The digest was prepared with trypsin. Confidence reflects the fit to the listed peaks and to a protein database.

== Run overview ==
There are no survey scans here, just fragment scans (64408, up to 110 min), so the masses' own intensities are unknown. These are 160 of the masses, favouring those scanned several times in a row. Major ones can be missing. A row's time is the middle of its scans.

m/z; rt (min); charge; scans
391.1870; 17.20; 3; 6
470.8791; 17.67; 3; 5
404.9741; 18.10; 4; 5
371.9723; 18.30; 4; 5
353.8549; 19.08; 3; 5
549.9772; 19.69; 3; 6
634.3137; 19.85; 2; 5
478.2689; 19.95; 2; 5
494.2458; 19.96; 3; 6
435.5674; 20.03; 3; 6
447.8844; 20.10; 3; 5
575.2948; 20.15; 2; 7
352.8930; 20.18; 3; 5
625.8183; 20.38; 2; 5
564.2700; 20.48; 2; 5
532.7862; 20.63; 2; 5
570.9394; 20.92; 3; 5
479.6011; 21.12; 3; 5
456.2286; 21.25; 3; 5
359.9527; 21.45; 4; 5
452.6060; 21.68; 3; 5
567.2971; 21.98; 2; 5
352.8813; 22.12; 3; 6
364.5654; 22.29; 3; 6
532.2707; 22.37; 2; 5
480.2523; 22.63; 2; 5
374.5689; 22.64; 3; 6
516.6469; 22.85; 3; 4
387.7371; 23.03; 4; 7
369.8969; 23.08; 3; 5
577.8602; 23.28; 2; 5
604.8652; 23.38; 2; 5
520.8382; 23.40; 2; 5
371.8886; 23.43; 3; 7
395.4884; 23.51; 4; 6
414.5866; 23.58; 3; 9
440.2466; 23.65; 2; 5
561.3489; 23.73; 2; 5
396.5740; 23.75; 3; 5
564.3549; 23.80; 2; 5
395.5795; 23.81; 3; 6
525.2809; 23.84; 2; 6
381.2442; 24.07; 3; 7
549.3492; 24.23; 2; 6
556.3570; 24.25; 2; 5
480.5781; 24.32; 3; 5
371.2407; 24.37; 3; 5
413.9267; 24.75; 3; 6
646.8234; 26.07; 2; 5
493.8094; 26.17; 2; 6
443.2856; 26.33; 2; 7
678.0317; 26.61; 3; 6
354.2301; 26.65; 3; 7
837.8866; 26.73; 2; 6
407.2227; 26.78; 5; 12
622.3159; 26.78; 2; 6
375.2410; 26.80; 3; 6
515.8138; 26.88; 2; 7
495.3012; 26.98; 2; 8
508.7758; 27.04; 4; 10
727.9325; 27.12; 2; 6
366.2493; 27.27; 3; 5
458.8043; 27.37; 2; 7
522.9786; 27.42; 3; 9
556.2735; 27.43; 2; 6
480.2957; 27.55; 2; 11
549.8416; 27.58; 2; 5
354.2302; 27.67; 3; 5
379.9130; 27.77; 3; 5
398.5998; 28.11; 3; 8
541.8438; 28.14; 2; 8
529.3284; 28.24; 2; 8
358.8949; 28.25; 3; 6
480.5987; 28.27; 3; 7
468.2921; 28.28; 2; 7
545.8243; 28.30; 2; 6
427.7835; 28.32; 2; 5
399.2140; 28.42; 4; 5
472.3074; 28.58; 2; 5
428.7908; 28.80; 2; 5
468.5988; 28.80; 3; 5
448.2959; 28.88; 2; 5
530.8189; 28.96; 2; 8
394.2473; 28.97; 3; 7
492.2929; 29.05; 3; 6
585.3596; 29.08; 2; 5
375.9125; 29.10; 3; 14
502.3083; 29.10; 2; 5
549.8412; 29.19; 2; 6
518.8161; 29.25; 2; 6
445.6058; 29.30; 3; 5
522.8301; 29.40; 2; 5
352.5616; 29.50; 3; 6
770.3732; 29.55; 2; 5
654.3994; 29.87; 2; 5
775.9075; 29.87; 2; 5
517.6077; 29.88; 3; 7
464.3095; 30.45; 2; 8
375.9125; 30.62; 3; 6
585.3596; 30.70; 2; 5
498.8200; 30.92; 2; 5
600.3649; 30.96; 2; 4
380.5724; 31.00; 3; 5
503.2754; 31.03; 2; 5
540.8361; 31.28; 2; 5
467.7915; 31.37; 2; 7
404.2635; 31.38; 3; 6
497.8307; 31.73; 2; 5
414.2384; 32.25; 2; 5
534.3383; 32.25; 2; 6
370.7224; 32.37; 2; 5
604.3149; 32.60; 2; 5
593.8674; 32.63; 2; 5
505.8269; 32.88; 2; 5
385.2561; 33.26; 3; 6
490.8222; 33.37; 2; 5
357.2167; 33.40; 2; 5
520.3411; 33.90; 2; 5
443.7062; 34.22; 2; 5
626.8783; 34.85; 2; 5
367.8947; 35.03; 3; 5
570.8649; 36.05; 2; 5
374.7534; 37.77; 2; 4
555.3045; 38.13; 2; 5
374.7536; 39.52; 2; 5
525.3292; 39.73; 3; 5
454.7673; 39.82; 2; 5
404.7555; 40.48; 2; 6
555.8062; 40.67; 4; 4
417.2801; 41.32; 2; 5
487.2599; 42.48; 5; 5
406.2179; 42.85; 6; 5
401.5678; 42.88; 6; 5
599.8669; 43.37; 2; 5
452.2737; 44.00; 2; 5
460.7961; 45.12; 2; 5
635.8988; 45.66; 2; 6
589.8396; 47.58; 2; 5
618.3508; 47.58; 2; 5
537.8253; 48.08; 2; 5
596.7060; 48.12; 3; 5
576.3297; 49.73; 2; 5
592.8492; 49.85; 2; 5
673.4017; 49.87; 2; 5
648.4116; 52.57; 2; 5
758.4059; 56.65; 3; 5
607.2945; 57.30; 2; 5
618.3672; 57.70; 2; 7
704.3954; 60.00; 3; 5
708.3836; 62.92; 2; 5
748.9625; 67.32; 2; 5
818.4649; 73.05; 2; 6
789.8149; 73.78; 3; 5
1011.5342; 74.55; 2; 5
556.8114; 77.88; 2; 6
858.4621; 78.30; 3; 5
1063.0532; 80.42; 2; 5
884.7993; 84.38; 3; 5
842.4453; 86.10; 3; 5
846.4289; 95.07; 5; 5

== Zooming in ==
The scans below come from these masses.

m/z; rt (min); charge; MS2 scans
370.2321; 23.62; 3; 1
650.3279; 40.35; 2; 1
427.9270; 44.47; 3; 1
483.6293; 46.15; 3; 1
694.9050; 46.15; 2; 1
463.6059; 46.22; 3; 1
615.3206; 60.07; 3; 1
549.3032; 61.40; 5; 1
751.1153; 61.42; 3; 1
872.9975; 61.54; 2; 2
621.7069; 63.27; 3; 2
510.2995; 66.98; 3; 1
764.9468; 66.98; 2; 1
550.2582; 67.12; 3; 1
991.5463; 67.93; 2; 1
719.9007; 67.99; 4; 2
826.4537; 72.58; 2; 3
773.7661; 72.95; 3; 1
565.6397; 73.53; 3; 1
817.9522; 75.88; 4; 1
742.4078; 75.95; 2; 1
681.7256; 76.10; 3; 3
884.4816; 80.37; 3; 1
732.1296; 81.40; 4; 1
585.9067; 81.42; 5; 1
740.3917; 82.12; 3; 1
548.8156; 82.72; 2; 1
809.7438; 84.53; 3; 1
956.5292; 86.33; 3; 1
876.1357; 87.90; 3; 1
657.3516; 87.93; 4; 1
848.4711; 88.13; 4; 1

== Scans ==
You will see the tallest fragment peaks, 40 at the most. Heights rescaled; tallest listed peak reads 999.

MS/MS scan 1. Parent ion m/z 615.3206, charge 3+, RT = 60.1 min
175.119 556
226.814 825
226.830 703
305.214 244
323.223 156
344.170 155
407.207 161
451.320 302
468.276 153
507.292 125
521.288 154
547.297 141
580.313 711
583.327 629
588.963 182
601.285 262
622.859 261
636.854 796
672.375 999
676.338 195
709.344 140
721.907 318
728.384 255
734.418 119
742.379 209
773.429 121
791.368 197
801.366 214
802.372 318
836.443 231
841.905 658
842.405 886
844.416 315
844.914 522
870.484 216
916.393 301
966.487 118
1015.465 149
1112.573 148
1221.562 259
Labelled peaks:
mz,ion
175.119,y1 +R
547.297,y4 +SVW
676.338,y5 +E
791.368,y6 +D
507.292,b2 +(+304.21)-MA
734.418,b5 +VGA
742.379,b11^2
344.170,y2-NH3
1221.562,y10-NH3
305.214,intact tag
Possible peptides: {"(+304.21)-MAVGAYRDESVWR": "90%"}

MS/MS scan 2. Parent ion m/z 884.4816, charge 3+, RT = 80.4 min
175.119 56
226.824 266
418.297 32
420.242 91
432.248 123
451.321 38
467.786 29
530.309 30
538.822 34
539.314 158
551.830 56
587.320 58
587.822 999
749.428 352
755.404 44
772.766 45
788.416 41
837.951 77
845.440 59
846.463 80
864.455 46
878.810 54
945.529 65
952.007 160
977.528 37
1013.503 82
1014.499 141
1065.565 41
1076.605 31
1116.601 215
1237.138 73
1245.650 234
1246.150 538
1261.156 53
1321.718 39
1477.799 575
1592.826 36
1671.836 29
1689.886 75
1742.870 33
Labelled peaks:
mz,ion
175.119,y1 +R
749.428,y6
864.455,y7 +D
1076.605,y9 +VI
1321.718,y12 +SGT
1477.799,y14 +GV
1592.826,y15 +N(+0.98)
1689.886,y16 +P
845.440,y16^2
1116.601,y21^2
420.242,b1 +(+304.21)-D
432.248,b5^2
530.309,b7^2 +VP
587.822,b8^2 +N(+0.98)
788.416,b13^2
837.951,b14^2 +V
952.007,b16^2 +ID
1065.565,b18^2 +VQ
846.463,b5-NH3
945.529,b6-NH3
878.810,precursor-NH3^3
Possible peptides: {"(+304.21)-DSSLRVPN(+0.98)GVSGTVIDVQVFTR": "99%"}

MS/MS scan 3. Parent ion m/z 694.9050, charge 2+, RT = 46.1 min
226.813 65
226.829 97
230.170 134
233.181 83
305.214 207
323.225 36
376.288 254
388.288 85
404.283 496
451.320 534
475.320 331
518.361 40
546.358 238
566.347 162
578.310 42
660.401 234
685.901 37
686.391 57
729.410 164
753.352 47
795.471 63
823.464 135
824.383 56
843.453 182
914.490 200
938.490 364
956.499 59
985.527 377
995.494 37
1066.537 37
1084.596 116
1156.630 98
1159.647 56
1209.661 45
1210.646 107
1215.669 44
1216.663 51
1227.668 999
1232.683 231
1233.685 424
Labelled peaks:
mz,ion
451.320,y1 +K(+304.21)
566.347,y2 +D
729.410,y3 +Y
843.453,y4 +N
914.490,y5 +A
985.527,y6 +A
404.283,b1 +(+304.21)-V
475.320,b2 +A
546.358,b3 +A
660.401,b4 +N
823.464,b5 +Y
938.490,b6 +D
376.288,a1
518.361,a3
795.471,a5
685.901,precursor-H2O^2
686.391,precursor-NH3^2
305.214,intact tag
Possible peptides: {"(+304.21)-VAANYDK(+304.21)": "99%"}

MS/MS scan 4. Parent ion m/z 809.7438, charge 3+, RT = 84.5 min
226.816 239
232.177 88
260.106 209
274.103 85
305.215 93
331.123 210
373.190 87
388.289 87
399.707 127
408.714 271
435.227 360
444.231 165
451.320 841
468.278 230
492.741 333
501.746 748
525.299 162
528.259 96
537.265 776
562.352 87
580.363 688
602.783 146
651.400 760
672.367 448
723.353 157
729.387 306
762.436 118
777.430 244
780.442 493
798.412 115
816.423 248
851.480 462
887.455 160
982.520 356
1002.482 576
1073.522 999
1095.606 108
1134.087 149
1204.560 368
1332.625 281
Labelled peaks:
mz,ion
451.320,y1 +K(+304.21)
580.363,y2 +E
651.400,y3 +A
780.442,y4 +E
851.480,y5 +A
982.520,y6 +M
1095.606,y7 +I
468.278,b1 +(+304.21)-Y
525.299,b2 +G
672.367,b3 +F
729.387,b4 +G
816.423,b5 +S
887.455,b6 +A
1002.482,b7 +D
1073.522,b8 +A
1204.560,b9 +M
1332.625,b10 +Q
562.352,y2-H2O
762.436,y4-H2O
798.412,b5-H2O
260.106,MQ internal
274.103,SAD internal
331.123,GSAD internal
373.190,MQI internal
444.231,AMQI internal
305.215,intact tag
Possible peptides: {"(+304.21)-YGFGSADAMQIMAEAEK(+304.21)": "99%"}

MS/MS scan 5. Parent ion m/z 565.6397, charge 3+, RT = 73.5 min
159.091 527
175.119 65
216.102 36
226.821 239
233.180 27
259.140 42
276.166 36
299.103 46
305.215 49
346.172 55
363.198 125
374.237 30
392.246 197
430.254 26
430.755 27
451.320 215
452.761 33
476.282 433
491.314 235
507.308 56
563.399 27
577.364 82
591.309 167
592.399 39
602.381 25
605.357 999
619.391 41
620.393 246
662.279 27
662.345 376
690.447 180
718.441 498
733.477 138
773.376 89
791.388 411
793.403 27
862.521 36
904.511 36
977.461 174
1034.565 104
Labelled peaks:
mz,ion
175.119,y1 +R
276.166,y2 +T
363.198,y3 +S
476.282,y4 +L
591.309,y5 +D
662.345,y6 +A
791.388,y7 +E
977.461,y8 +W
392.246,b1 +(+304.21)-S
491.314,b2 +V
605.357,b3 +N
718.441,b4 +I
904.511,b5 +W
259.140,y2-NH3
346.172,y3-NH3
773.376,y7-H2O
577.364,a3
690.447,a4
159.091,W immonium
305.215,intact tag
Possible peptides: {"(+304.21)-SVNIWEADLSTR": "99%"}

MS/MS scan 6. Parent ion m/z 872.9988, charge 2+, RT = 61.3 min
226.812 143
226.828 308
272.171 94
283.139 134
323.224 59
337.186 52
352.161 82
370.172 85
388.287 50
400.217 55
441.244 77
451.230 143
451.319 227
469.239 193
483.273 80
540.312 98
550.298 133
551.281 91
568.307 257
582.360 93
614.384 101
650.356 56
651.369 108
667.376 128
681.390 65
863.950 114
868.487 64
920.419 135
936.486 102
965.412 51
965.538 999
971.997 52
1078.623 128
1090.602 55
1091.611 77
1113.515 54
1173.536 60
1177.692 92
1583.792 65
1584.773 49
Labelled peaks:
mz,ion
451.319,y1 +K(+304.21)
582.360,y2 +M
868.487,y5 +GTQ
965.538,y6 +P
1078.623,y7 +I
1177.692,y8 +V
469.239,b5
568.307,b6 +V
667.376,b7 +V
451.230,b5-H2O
550.298,b6-H2O
551.281,b6-NH3
650.356,b7-NH3
441.244,a5
540.312,a6
283.139,PAN internal
370.172,PANS internal
400.217,NSVV internal
Possible peptides: {"VPANSVVIPGTQMK(+304.21)": "99%"}

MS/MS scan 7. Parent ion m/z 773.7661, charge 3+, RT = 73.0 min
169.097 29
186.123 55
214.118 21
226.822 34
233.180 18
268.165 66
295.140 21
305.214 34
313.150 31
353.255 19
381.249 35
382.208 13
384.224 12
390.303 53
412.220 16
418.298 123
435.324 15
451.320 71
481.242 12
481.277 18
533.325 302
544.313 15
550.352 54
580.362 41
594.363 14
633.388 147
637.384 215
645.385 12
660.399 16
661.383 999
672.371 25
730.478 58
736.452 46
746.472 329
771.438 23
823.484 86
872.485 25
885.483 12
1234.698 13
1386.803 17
Labelled peaks:
mz,ion
451.320,y1 +K(+304.21)
580.362,y2 +E
637.384,y3 +G
736.452,y4 +V
823.484,y5 +S
1234.698,y9
214.118,b2 +NV
382.208,b4 +PA
481.277,b5 +V
594.363,b6 +I
885.483,b9 +YGA
186.123,a2
305.214,intact tag
Possible peptides: {"NVPAVIYGAVTPTNVSVGEK(+304.21)": "99%"}

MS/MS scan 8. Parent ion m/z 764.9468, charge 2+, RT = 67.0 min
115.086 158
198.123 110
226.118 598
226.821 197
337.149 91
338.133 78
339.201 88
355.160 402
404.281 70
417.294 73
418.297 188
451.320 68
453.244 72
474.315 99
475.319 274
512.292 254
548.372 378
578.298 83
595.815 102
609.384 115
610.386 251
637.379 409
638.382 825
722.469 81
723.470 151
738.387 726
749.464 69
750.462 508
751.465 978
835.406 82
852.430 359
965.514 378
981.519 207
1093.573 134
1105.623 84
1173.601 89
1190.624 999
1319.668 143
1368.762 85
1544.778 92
Labelled peaks:
mz,ion
451.320,y1 +K(+304.21)
548.372,y2 +P
404.281,b1 +(+304.21)-V
981.519,b6
Possible peptides: {"(+304.21)-VEFSVDPK(+304.21)": "90%"}

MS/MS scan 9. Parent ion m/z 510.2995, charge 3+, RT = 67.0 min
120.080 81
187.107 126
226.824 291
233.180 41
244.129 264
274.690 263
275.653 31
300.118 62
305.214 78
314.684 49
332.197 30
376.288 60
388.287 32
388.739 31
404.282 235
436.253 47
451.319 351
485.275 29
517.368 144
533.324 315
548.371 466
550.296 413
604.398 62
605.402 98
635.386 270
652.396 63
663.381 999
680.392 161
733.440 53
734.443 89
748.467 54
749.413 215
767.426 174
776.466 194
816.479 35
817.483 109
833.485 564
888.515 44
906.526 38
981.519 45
Same neutral mass as scan 8, at another charge and at about the same time. The peaks in common include that scan's b1, b6, y1 and y2.
Labelled peaks:
mz,ion
451.319,y1 +K(+304.21)
548.371,y2 +P
274.690,y2^2
404.282,b1 +(+304.21)-V
533.324,b2 +E
680.392,b3 +F
767.426,b4 +S
981.519,b6 +VD
749.413,b4-H2O
376.288,a1
652.396,a3
120.080,F immonium
305.214,intact tag
Possible peptides: {"(+304.21)-VEFSVDPK(+304.21)": "99%"}

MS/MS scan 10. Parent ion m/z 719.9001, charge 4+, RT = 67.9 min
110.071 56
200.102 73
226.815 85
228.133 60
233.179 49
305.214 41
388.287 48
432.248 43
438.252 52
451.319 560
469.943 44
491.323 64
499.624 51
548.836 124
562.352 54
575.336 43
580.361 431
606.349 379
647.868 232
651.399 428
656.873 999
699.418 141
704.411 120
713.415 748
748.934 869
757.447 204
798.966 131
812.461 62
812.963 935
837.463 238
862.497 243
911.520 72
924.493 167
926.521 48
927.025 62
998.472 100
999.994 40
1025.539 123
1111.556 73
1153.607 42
Labelled peaks:
mz,ion
451.319,y1 +K(+304.21)
580.361,y2 +E
651.399,y3 +A
837.463,y5 +GE
924.493,y6 +S
1025.539,y7 +T
1153.607,y8 +Q
491.323,b3^2 +(+304.21)-K(+304.21)LM
548.836,b4^2 +D
606.349,b5^2 +D
656.873,b6^2 +T
713.415,b7^2 +I
748.934,b8^2 +A
812.963,b9^2 +Q
862.497,b10^2 +V
926.521,b11^2 +Q
562.352,y2-H2O
647.868,b6-H2O^2
704.411,b7-H2O^2
200.102,AQ internal
228.133,QV internal
305.214,intact tag
927.025,b11^2+i
Possible peptides: {"(+304.21)-K(+304.21)LMDDTIAQVQTSGEAEK(+304.21)": "99%"}

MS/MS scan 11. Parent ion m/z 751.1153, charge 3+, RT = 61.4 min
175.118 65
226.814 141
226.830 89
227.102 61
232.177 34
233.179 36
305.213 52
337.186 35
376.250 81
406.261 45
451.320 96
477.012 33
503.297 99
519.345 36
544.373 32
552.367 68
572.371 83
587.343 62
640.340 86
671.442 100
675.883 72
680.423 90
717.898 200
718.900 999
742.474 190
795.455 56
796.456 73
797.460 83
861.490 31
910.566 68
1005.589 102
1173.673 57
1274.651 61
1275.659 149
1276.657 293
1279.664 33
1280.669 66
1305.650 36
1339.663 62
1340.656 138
Labelled peaks:
mz,ion
451.320,y1 +K(+304.21)
552.367,y2 +T
680.423,y3 +Q
1005.589,y6 +PEV
503.297,y6^2
1173.673,y8 +PA
587.343,y8^2
376.250,b1 +(+304.21)-A
572.371,b3 +PV
671.442,b4 +V
742.474,b5 +A
910.566,b7 +PA
544.373,a3
337.186,APAP internal
305.213,intact tag
Possible peptides: {"(+304.21)-APVVAPAPAPAPEVQTK(+304.21)": "99%"}

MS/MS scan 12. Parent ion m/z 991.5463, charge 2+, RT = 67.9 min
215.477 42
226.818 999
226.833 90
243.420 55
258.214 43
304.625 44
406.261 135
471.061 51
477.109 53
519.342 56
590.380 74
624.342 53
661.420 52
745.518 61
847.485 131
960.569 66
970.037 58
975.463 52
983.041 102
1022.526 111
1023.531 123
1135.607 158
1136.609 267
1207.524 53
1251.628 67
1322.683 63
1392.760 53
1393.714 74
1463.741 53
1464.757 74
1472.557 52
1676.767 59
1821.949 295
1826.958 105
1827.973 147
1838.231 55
Labelled peaks:
mz,ion
1022.526,y10
1135.607,y11 +L
1463.741,y15
406.261,b1 +(+304.21)-T
519.342,b2 +I
590.380,b3 +A
661.420,b4 +A
847.485,b6 +AD
960.569,b7 +L
983.041,precursor-NH3^2
1023.531,y10+i
Possible peptides: {"(+304.21)-TIAAADLPTVGTAGTYR": "90%"}

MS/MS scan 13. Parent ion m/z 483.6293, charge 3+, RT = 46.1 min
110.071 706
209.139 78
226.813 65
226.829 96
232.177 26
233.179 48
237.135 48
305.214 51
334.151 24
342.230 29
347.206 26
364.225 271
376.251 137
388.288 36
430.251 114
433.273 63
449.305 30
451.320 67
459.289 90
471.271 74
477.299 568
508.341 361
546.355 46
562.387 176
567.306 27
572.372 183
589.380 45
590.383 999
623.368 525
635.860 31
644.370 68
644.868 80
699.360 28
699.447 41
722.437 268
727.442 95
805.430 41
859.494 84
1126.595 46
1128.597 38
Labelled peaks:
mz,ion
451.320,y1 +K(+304.21)
508.341,y2 +G
623.368,y3 +D
722.437,y4 +V
859.494,y5 +H
430.251,y5^2
376.251,b1 +(+304.21)-A
477.299,b2 +T
590.383,b3 +I
727.442,b4 +H
364.225,b4^2
471.271,b6^2 +VD
459.289,b2-H2O
572.372,b3-H2O
449.305,a2
562.387,a3
699.447,a4
209.139,HV-CO internal
237.135,HV internal
110.071,H immonium
305.214,intact tag
Possible peptides: {"(+304.21)-ATIHVDGK(+304.21)": "99%"}

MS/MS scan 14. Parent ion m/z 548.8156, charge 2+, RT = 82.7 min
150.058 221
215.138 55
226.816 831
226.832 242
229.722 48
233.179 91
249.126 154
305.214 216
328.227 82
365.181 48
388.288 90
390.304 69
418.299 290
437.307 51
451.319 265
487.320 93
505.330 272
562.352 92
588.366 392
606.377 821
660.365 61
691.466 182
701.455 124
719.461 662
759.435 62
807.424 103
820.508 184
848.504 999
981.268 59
Labelled peaks:
mz,ion
150.058,y1 +M
249.126,y2 +V
418.299,b1 +(+304.21)-L
505.330,b2 +S
606.377,b3 +T
719.461,b4 +L
848.504,b5 +E
487.320,b2-H2O
588.366,b3-H2O
701.455,b4-H2O
390.304,a1
691.466,a4
820.508,a5
215.138,TL internal
305.214,intact tag
Possible peptides: {"(+304.21)-LSTLEVM": "99%"}

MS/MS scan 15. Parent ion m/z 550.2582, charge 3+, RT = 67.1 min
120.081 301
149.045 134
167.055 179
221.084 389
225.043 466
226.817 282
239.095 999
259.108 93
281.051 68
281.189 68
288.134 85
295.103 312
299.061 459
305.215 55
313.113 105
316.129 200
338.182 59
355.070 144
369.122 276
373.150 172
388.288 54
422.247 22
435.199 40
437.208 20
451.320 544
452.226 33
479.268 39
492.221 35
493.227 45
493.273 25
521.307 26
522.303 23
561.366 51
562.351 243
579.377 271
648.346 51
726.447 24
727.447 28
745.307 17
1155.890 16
Labelled peaks: -
Possible peptides: not identified

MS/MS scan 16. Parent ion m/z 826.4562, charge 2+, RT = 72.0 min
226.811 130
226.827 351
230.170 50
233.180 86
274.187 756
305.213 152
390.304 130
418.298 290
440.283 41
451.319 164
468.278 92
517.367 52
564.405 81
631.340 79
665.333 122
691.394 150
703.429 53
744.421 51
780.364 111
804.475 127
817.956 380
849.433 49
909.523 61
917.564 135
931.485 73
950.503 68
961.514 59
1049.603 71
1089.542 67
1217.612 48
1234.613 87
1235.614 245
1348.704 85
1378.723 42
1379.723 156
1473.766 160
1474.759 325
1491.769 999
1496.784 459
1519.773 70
Labelled peaks:
mz,ion
274.187,y2 +VR
961.514,y8
1234.613,y11 +GSE
418.298,b1 +(+304.21)-L
691.394,b4 +GSE
804.475,b5 +I
917.564,b6 +L
1378.723,b10
390.304,a1
305.213,intact tag
Possible peptides: {"(+304.21)-LGSEILMSQDVR": "90%"}

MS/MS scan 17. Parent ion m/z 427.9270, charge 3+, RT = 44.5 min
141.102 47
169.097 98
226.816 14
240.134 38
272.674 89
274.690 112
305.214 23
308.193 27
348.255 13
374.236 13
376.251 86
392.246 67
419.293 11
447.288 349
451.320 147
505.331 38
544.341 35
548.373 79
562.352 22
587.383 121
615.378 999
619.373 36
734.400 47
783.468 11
Labelled peaks:
mz,ion
451.320,y1 +K(+304.21)
548.373,y2 +P
274.690,y2^2
392.246,b1 +(+304.21)-S
505.331,b2 +L
562.352,b3 +G
619.373,b4 +G
734.400,b5 +D
544.341,b3-H2O
305.214,intact tag
Possible peptides: {"(+304.21)-SLGGDPK(+304.21)": "99%"}

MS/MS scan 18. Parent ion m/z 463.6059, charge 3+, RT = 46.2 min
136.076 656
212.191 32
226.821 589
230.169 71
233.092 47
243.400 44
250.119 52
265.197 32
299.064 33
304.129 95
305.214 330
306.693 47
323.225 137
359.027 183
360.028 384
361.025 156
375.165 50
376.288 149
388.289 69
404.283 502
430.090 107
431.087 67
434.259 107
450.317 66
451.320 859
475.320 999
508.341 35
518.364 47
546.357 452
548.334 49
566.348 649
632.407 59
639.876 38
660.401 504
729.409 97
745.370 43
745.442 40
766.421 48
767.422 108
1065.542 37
The same neutral mass as scan 3, in a different charge state and at about the same time. Shared peaks include that scan's b1, b2, b3, b4, y1, y2 and y3.
Labelled peaks:
mz,ion
451.320,y1 +K(+304.21)
566.348,y2 +D
729.409,y3 +Y
404.283,b1 +(+304.21)-V
475.320,b2 +A
546.357,b3 +A
660.401,b4 +N
548.334,y2-H2O
376.288,a1
518.364,a3
632.407,a4
136.076,Y immonium
305.214,intact tag
Possible peptides: {"(+304.21)-VAANYDK(+304.21)": "99%"}

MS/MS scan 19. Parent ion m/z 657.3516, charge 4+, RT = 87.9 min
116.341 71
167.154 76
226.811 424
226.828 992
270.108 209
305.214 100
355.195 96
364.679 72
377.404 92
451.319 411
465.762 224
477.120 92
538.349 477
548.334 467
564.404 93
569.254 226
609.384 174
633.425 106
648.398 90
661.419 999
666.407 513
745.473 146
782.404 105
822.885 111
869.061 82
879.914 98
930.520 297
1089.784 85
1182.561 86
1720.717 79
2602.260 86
Labelled peaks:
mz,ion
451.319,y1 +K(+304.21)
538.349,y2 +S
609.384,y3 +A
666.407,y4 +G
548.334,b3 +(+304.21)-SVG
661.419,b4 +L
930.520,b7 +PDG
648.398,y4-H2O
633.425,a4
270.108,PDG internal
569.254,PDGLAD internal
305.214,intact tag
Possible peptides: {"(+304.21)-SVGLPDGLADMLADSDVGASK(+304.21)": "90%"}

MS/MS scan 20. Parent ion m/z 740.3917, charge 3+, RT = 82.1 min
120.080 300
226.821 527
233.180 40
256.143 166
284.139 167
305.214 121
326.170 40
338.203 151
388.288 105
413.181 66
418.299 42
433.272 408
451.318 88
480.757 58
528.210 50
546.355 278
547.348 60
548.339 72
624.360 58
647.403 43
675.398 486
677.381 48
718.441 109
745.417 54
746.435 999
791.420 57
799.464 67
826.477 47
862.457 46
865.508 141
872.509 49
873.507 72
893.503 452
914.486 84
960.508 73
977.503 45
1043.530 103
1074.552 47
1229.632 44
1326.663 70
Labelled peaks:
mz,ion
799.464,y4
914.486,y5 +D
1043.530,y6 +E
1326.663,y8 +PW
433.272,b1 +(+304.21)-Q
546.355,b2 +I
675.398,b3 +E
746.435,b4 +A
893.503,b5 +F
647.403,a3
718.441,a4
865.508,a5
256.143,PW-CO internal
284.139,PW internal
413.181,PWE internal
528.210,PWED internal
547.348,K(+304.21)N internal
548.339,DK(+304.21) internal
677.381,EDK(+304.21) internal
791.420,EDK(+304.21)N internal
960.508,PWEDK(+304.21) internal
1074.552,PWEDK(+304.21)N internal
120.080,F immonium
305.214,intact tag
Possible peptides: {"(+304.21)-QIEAFPWEDK(+304.21)NAY": "99%"}

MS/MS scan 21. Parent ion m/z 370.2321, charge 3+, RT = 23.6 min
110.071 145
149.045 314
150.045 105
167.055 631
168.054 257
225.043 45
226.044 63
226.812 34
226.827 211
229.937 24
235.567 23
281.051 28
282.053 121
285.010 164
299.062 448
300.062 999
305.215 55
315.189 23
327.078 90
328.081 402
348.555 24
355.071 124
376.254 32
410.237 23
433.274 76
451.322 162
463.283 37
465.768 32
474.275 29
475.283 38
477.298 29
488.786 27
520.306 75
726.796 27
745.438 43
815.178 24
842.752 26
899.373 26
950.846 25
Labelled peaks: -
Possible peptides: unassigned

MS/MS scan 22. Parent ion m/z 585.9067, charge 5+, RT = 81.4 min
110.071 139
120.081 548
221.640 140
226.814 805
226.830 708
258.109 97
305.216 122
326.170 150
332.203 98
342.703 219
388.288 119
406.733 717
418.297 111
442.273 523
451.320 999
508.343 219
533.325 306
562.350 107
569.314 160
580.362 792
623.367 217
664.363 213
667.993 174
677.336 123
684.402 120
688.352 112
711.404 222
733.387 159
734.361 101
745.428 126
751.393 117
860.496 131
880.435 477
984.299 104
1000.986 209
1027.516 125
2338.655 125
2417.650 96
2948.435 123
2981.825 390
Labelled peaks:
mz,ion
451.320,y1 +K(+304.21)
508.343,y2 +G
623.367,y3 +D
677.336,y9^2
734.361,y10^2 +N
1000.986,y15^2
442.273,b1 +(+304.21)-H
221.640,b1^2
684.402,b3 +LE
342.703,b3^2
406.733,b4^2 +Q
569.314,b7^2 +LPD
1027.516,b15-NH3^2
258.109,EQ internal
326.170,LPD internal
110.071,H immonium
120.081,F immonium
305.216,intact tag
Possible peptides: {"(+304.21)-HLEQLPDLAHNVETFTMDGK(+304.21) with a sodium ion in place of a proton (+21.982 Da) (unlocalised)": "90%"}

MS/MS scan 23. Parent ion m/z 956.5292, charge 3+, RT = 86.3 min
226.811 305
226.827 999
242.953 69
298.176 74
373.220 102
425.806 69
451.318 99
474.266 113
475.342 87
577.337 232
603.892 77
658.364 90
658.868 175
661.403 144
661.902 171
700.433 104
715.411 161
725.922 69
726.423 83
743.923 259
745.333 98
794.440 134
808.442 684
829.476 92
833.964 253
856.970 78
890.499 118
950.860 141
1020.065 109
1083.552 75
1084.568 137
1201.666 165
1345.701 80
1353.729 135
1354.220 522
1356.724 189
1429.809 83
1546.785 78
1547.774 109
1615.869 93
Labelled peaks:
mz,ion
373.220,y3 +PTR
474.266,y4 +T
700.433,y6 +LL
829.476,y7 +E
1201.666,y10 +LMQ
1546.785,y13 +ETD
425.806,b2^2 +(+304.21)-K(+304.21)L
475.342,b3^2 +V
603.892,b5^2 +QE
661.403,b6^2 +D
725.922,b7^2 +E
833.964,b9^2 +TD
890.499,b10^2 +L
1020.065,b12^2 +MQ
1084.568,b13^2 +E
950.860,precursor-NH3^3
661.902,b6^2+i
726.423,b7^2+i
Possible peptides: {"(+304.21)-K(+304.21)LVQEDETDLMQELLTPTR": "99%"}

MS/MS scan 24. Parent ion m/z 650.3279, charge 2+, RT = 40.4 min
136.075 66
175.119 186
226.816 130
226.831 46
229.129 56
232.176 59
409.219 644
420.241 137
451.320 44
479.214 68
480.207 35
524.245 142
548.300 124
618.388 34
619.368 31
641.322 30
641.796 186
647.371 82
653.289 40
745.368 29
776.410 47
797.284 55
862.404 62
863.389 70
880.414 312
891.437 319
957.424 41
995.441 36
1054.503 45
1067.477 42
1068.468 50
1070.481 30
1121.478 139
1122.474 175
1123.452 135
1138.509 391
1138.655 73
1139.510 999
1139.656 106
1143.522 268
Labelled peaks:
mz,ion
175.119,y1 +R
409.219,y3 +YA
524.245,y4 +D
653.289,y5 +E
880.414,y7 +QV
420.241,b1 +(+304.21)-D
548.300,b2 +Q
647.371,b3 +V
776.410,b4 +E
891.437,b5 +D
1054.503,b6 +Y
229.129,y2-NH3
862.404,y7-H2O
863.389,y7-NH3
619.368,a3
641.322,precursor-H2O^2
136.075,Y immonium
Possible peptides: {"(+304.21)-DQVEDYAR": "99%"}

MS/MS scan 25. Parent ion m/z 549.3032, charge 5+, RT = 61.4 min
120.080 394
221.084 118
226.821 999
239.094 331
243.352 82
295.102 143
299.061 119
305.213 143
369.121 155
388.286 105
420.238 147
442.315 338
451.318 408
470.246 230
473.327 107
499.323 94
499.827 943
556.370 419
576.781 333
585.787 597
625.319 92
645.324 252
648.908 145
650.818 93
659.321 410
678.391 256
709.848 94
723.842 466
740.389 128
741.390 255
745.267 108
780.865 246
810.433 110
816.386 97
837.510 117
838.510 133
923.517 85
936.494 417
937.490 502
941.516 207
Labelled peaks:
mz,ion
451.318,y1 +K(+304.21)
442.315,y2^2 +K(+304.21)
499.827,y3^2 +D
556.370,y4^2 +I
648.908,y6^2 +NA
470.246,b5^2
585.787,b8^2 +SGS
659.321,b9^2 +F
723.842,b10^2 +E
780.865,b11^2 +N
816.386,b12^2 +A
576.781,b8-H2O^2
120.080,F immonium
305.213,intact tag
Possible peptides: {"(+304.21)-RFDTDSGSFENAIDK(+304.21)K(+304.21)": "99%"}

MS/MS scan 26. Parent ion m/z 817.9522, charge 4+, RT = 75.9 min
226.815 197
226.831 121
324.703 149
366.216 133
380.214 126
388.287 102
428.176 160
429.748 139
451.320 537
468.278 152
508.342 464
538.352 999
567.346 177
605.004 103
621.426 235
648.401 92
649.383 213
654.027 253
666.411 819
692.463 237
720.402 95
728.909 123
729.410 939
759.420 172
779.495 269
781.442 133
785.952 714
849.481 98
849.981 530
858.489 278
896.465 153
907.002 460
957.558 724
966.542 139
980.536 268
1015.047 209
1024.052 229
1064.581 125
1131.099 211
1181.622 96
Labelled peaks:
mz,ion
451.320,y1 +K(+304.21)
538.352,y2 +S
779.495,y4 +LQ
468.278,b1 +(+304.21)-Y
567.346,b2 +V
666.411,b3 +V
781.442,b4 +D
896.465,b5 +D
729.410,b7^2 +EK(+304.21)
785.952,b8^2 +L
849.981,b9^2 +Q
907.002,b10^2 +N
980.536,b11^2 +F
1024.052,b12^2 +S
1131.099,b14^2 +VD
1181.622,b15^2 +T
649.383,y3-NH3
324.703,y3-H2O^2
648.401,b3-H2O
720.402,b7-H2O^2
1015.047,b12-H2O^2
1064.581,b13-H2O^2
Possible peptides: {"(+304.21)-YVVDDEK(+304.21)LQNFSVDTQLQSK(+304.21)": "99%"}

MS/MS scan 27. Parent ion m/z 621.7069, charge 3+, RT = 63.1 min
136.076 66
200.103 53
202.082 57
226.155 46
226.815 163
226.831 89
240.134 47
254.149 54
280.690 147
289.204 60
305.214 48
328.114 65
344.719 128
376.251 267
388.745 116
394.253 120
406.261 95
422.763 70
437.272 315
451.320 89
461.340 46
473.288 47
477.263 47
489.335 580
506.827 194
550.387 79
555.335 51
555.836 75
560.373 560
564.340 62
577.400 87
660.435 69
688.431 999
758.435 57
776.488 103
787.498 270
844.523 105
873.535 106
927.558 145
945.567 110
Labelled peaks:
mz,ion
451.320,y1 +K(+304.21)
550.387,y2 +V
776.488,y4 +PE
388.745,y4^2
873.535,y5 +P
437.272,y5^2
406.261,b1 +(+304.21)-T
758.435,b5-H2O
305.214,intact tag
Possible peptides: {"(+304.21)-TPATTLTPPEVK(+304.21)": "90%"}

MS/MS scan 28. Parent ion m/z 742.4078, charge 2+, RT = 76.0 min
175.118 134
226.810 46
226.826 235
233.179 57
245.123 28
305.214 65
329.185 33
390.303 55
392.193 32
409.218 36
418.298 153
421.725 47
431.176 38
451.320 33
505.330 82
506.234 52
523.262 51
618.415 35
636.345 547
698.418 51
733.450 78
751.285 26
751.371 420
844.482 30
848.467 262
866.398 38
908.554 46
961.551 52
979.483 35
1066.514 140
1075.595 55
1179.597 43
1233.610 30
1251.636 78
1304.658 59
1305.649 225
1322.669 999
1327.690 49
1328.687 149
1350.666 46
Labelled peaks:
mz,ion
175.118,y1 +R
409.218,y3 +FS
523.262,y4 +N
636.345,y5 +I
751.371,y6 +D
866.398,y7 +D
979.483,y8 +I
1066.514,y9 +S
418.298,b1 +(+304.21)-L
505.330,b2 +S
618.415,b3 +I
848.467,b5 +DD
961.551,b6 +I
1075.595,b7 +N
245.123,y2-NH3
392.193,y3-NH3
506.234,y4-NH3
390.303,a1
431.176,SIDD internal
305.214,intact tag
Possible peptides: {"(+304.21)-LSIDDINFSR": "99%"}

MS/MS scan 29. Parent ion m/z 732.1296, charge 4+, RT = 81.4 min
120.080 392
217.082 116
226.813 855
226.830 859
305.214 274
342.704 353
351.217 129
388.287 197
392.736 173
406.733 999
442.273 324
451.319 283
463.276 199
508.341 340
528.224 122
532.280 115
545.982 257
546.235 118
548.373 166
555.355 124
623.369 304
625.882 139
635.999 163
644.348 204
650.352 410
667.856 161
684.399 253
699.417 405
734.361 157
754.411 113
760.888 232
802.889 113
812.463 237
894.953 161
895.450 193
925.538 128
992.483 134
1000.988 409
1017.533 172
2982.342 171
The same neutral mass as scan 22, at another charge and at about the same time. Shared peaks include scan 22's b3, b3^2, b4^2, y1, y2, y3, y10^2 and y15^2.
Labelled peaks:
mz,ion
451.319,y1 +K(+304.21)
508.341,y2 +G
623.369,y3 +D
754.411,y4 +M
734.361,y10^2
802.889,y11^2 +H
894.953,y13^2 +LA
1000.988,y15^2 +PD
442.273,b1 +(+304.21)-H
555.355,b2 +L
684.399,b3 +E
342.704,b3^2
812.463,b4 +Q
406.733,b4^2
925.538,b5 +L
463.276,b5^2
992.483,y15-NH3^2
120.080,F immonium
305.214,intact tag
895.450,y13^2+i
Possible peptides: {"(+304.21)-HLEQLPDLAHNVETFTMDGK(+304.21) with a sodium ion in place of a proton (+21.982 Da); the site is not settled": "90%"}

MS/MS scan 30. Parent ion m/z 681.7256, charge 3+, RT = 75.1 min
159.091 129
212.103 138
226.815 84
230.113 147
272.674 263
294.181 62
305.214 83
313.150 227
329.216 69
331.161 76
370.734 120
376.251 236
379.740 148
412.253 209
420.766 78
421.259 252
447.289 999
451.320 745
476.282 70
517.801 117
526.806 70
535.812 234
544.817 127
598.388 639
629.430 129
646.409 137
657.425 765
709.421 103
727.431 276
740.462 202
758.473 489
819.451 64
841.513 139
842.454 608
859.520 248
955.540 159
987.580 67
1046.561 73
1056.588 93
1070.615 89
Labelled peaks:
mz,ion
451.320,y1 +K(+304.21)
598.388,y2 +F
727.431,y3 +E
842.454,y4 +D
955.540,y5 +I
1056.588,y6 +T
376.251,b1 +(+304.21)-A
447.289,b2 +A
657.425,b4 +PL
758.473,b5 +T
859.520,b6 +T
987.580,b7 +Q
709.421,y3-H2O
740.462,b5-H2O
841.513,b6-H2O
1070.615,b8-H2O
629.430,a4
212.103,TQ-H2O internal
230.113,TQ internal
313.150,TTQ-H2O internal
331.161,TTQ internal
305.214,intact tag
Possible peptides: {"(+304.21)-AAPLTTQTIDEFK(+304.21)": "99%"}

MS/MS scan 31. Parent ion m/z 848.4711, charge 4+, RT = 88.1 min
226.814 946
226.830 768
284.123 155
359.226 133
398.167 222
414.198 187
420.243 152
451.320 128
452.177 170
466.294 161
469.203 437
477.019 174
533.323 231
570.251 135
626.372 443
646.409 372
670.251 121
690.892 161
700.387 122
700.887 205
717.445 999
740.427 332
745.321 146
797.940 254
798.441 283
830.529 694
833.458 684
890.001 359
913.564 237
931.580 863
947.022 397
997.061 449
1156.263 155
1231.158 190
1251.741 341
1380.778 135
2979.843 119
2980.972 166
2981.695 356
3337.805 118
Labelled peaks:
mz,ion
1251.741,y8
626.372,y8^2
1380.778,y9 +E
690.892,y9^2
740.427,y10^2 +V
797.940,y11^2 +D
833.458,y12^2 +A
890.001,y13^2 +I
947.022,y14^2 +N
420.243,b1 +(+304.21)-D
533.323,b2 +L
646.409,b3 +L
717.445,b4 +A
830.529,b5 +I
931.580,b6 +T
913.564,b6-H2O
284.123,PGE internal
398.167,PGEN internal
414.198,ENAV internal
469.203,PGENA internal
798.441,y11^2+i
Possible peptides: {"(+304.21)-DLLAITPGENAVNIADVEPASELFK(+304.21)R": "99%"}

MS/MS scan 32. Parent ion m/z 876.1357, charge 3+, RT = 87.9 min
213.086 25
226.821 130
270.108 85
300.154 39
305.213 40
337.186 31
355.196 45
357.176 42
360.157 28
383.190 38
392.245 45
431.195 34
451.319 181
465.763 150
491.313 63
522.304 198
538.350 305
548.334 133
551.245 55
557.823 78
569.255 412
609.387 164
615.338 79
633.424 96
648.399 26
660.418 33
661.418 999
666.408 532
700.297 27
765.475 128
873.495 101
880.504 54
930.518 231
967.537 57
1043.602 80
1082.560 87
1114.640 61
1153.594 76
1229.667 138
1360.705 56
Same neutral mass as scan 19, at another charge and at about the same time. Recurring here: scan 19's b3, b4, b7, y1, y2, y3 and y4.
Labelled peaks:
mz,ion
451.319,y1 +K(+304.21)
538.350,y2 +S
609.387,y3 +A
666.408,y4 +G
765.475,y5 +V
880.504,y6 +D
967.537,y7 +S
1082.560,y8 +D
1153.594,y9 +A
392.245,b1 +(+304.21)-S
491.313,b2 +V
548.334,b3 +G
661.418,b4 +L
873.495,b6 +PD
930.518,b7 +G
1043.602,b8 +L
1114.640,b9 +A
1229.667,b10 +D
1360.705,b11 +M
648.399,y4-H2O
633.424,a4
213.086,PD internal
270.108,PDG internal
300.154,LAD internal
357.176,DGLA internal
360.157,DML internal
383.190,GLPD internal
431.195,LADM internal
569.255,PDGLAD internal
305.213,intact tag
Possible peptides: {"(+304.21)-SVGLPDGLADMLADSDVGASK(+304.21)": "99%"}

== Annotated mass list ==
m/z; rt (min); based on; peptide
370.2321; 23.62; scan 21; unknown
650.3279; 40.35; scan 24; (+304.21)-DQVEDYAR
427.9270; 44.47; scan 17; (+304.21)-SLGGDPK(+304.21)
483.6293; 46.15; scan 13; (+304.21)-ATIHVDGK(+304.21)
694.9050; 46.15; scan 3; (+304.21)-VAANYDK(+304.21)
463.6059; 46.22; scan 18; (+304.21)-VAANYDK(+304.21)
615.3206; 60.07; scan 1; (+304.21)-MAVGAYRDESVWR
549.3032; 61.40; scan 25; (+304.21)-RFDTDSGSFENAIDK(+304.21)K(+304.21)
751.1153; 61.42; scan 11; (+304.21)-APVVAPAPAPAPEVQTK(+304.21)
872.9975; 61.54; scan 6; VPANSVVIPGTQMK(+304.21)
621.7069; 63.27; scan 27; (+304.21)-TPATTLTPPEVK(+304.21)
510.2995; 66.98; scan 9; (+304.21)-VEFSVDPK(+304.21)
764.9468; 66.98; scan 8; (+304.21)-VEFSVDPK(+304.21)
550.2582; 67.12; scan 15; unknown
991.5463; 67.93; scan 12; (+304.21)-TIAAADLPTVGTAGTYR
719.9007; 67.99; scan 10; (+304.21)-K(+304.21)LMDDTIAQVQTSGEAEK(+304.21)
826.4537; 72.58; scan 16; (+304.21)-LGSEILMSQDVR
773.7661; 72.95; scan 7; NVPAVIYGAVTPTNVSVGEK(+304.21)
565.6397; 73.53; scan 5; (+304.21)-SVNIWEADLSTR
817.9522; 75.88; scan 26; (+304.21)-YVVDDEK(+304.21)LQNFSVDTQLQSK(+304.21)
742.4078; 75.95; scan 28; (+304.21)-LSIDDINFSR
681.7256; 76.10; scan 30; (+304.21)-AAPLTTQTIDEFK(+304.21)
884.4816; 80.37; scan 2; (+304.21)-DSSLRVPN(+0.98)GVSGTVIDVQVFTR
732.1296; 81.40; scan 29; (+304.21)-HLEQLPDLAHNVETFTMDGK(+304.21) plus a sodium ion in place of a proton (+21.982 Da), site not determined
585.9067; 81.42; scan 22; (+304.21)-HLEQLPDLAHNVETFTMDGK(+304.21) plus a sodium ion in place of a proton (+21.982 Da), site not determined
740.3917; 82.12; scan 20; (+304.21)-QIEAFPWEDK(+304.21)NAY
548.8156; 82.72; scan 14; (+304.21)-LSTLEVM
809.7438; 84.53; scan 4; (+304.21)-YGFGSADAMQIMAEAEK(+304.21)
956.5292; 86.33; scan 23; (+304.21)-K(+304.21)LVQEDETDLMQELLTPTR
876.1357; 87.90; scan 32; (+304.21)-SVGLPDGLADMLADSDVGASK(+304.21)
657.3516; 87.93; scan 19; (+304.21)-SVGLPDGLADMLADSDVGASK(+304.21)
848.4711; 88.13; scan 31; (+304.21)-DLLAITPGENAVNIADVEPASELFK(+304.21)R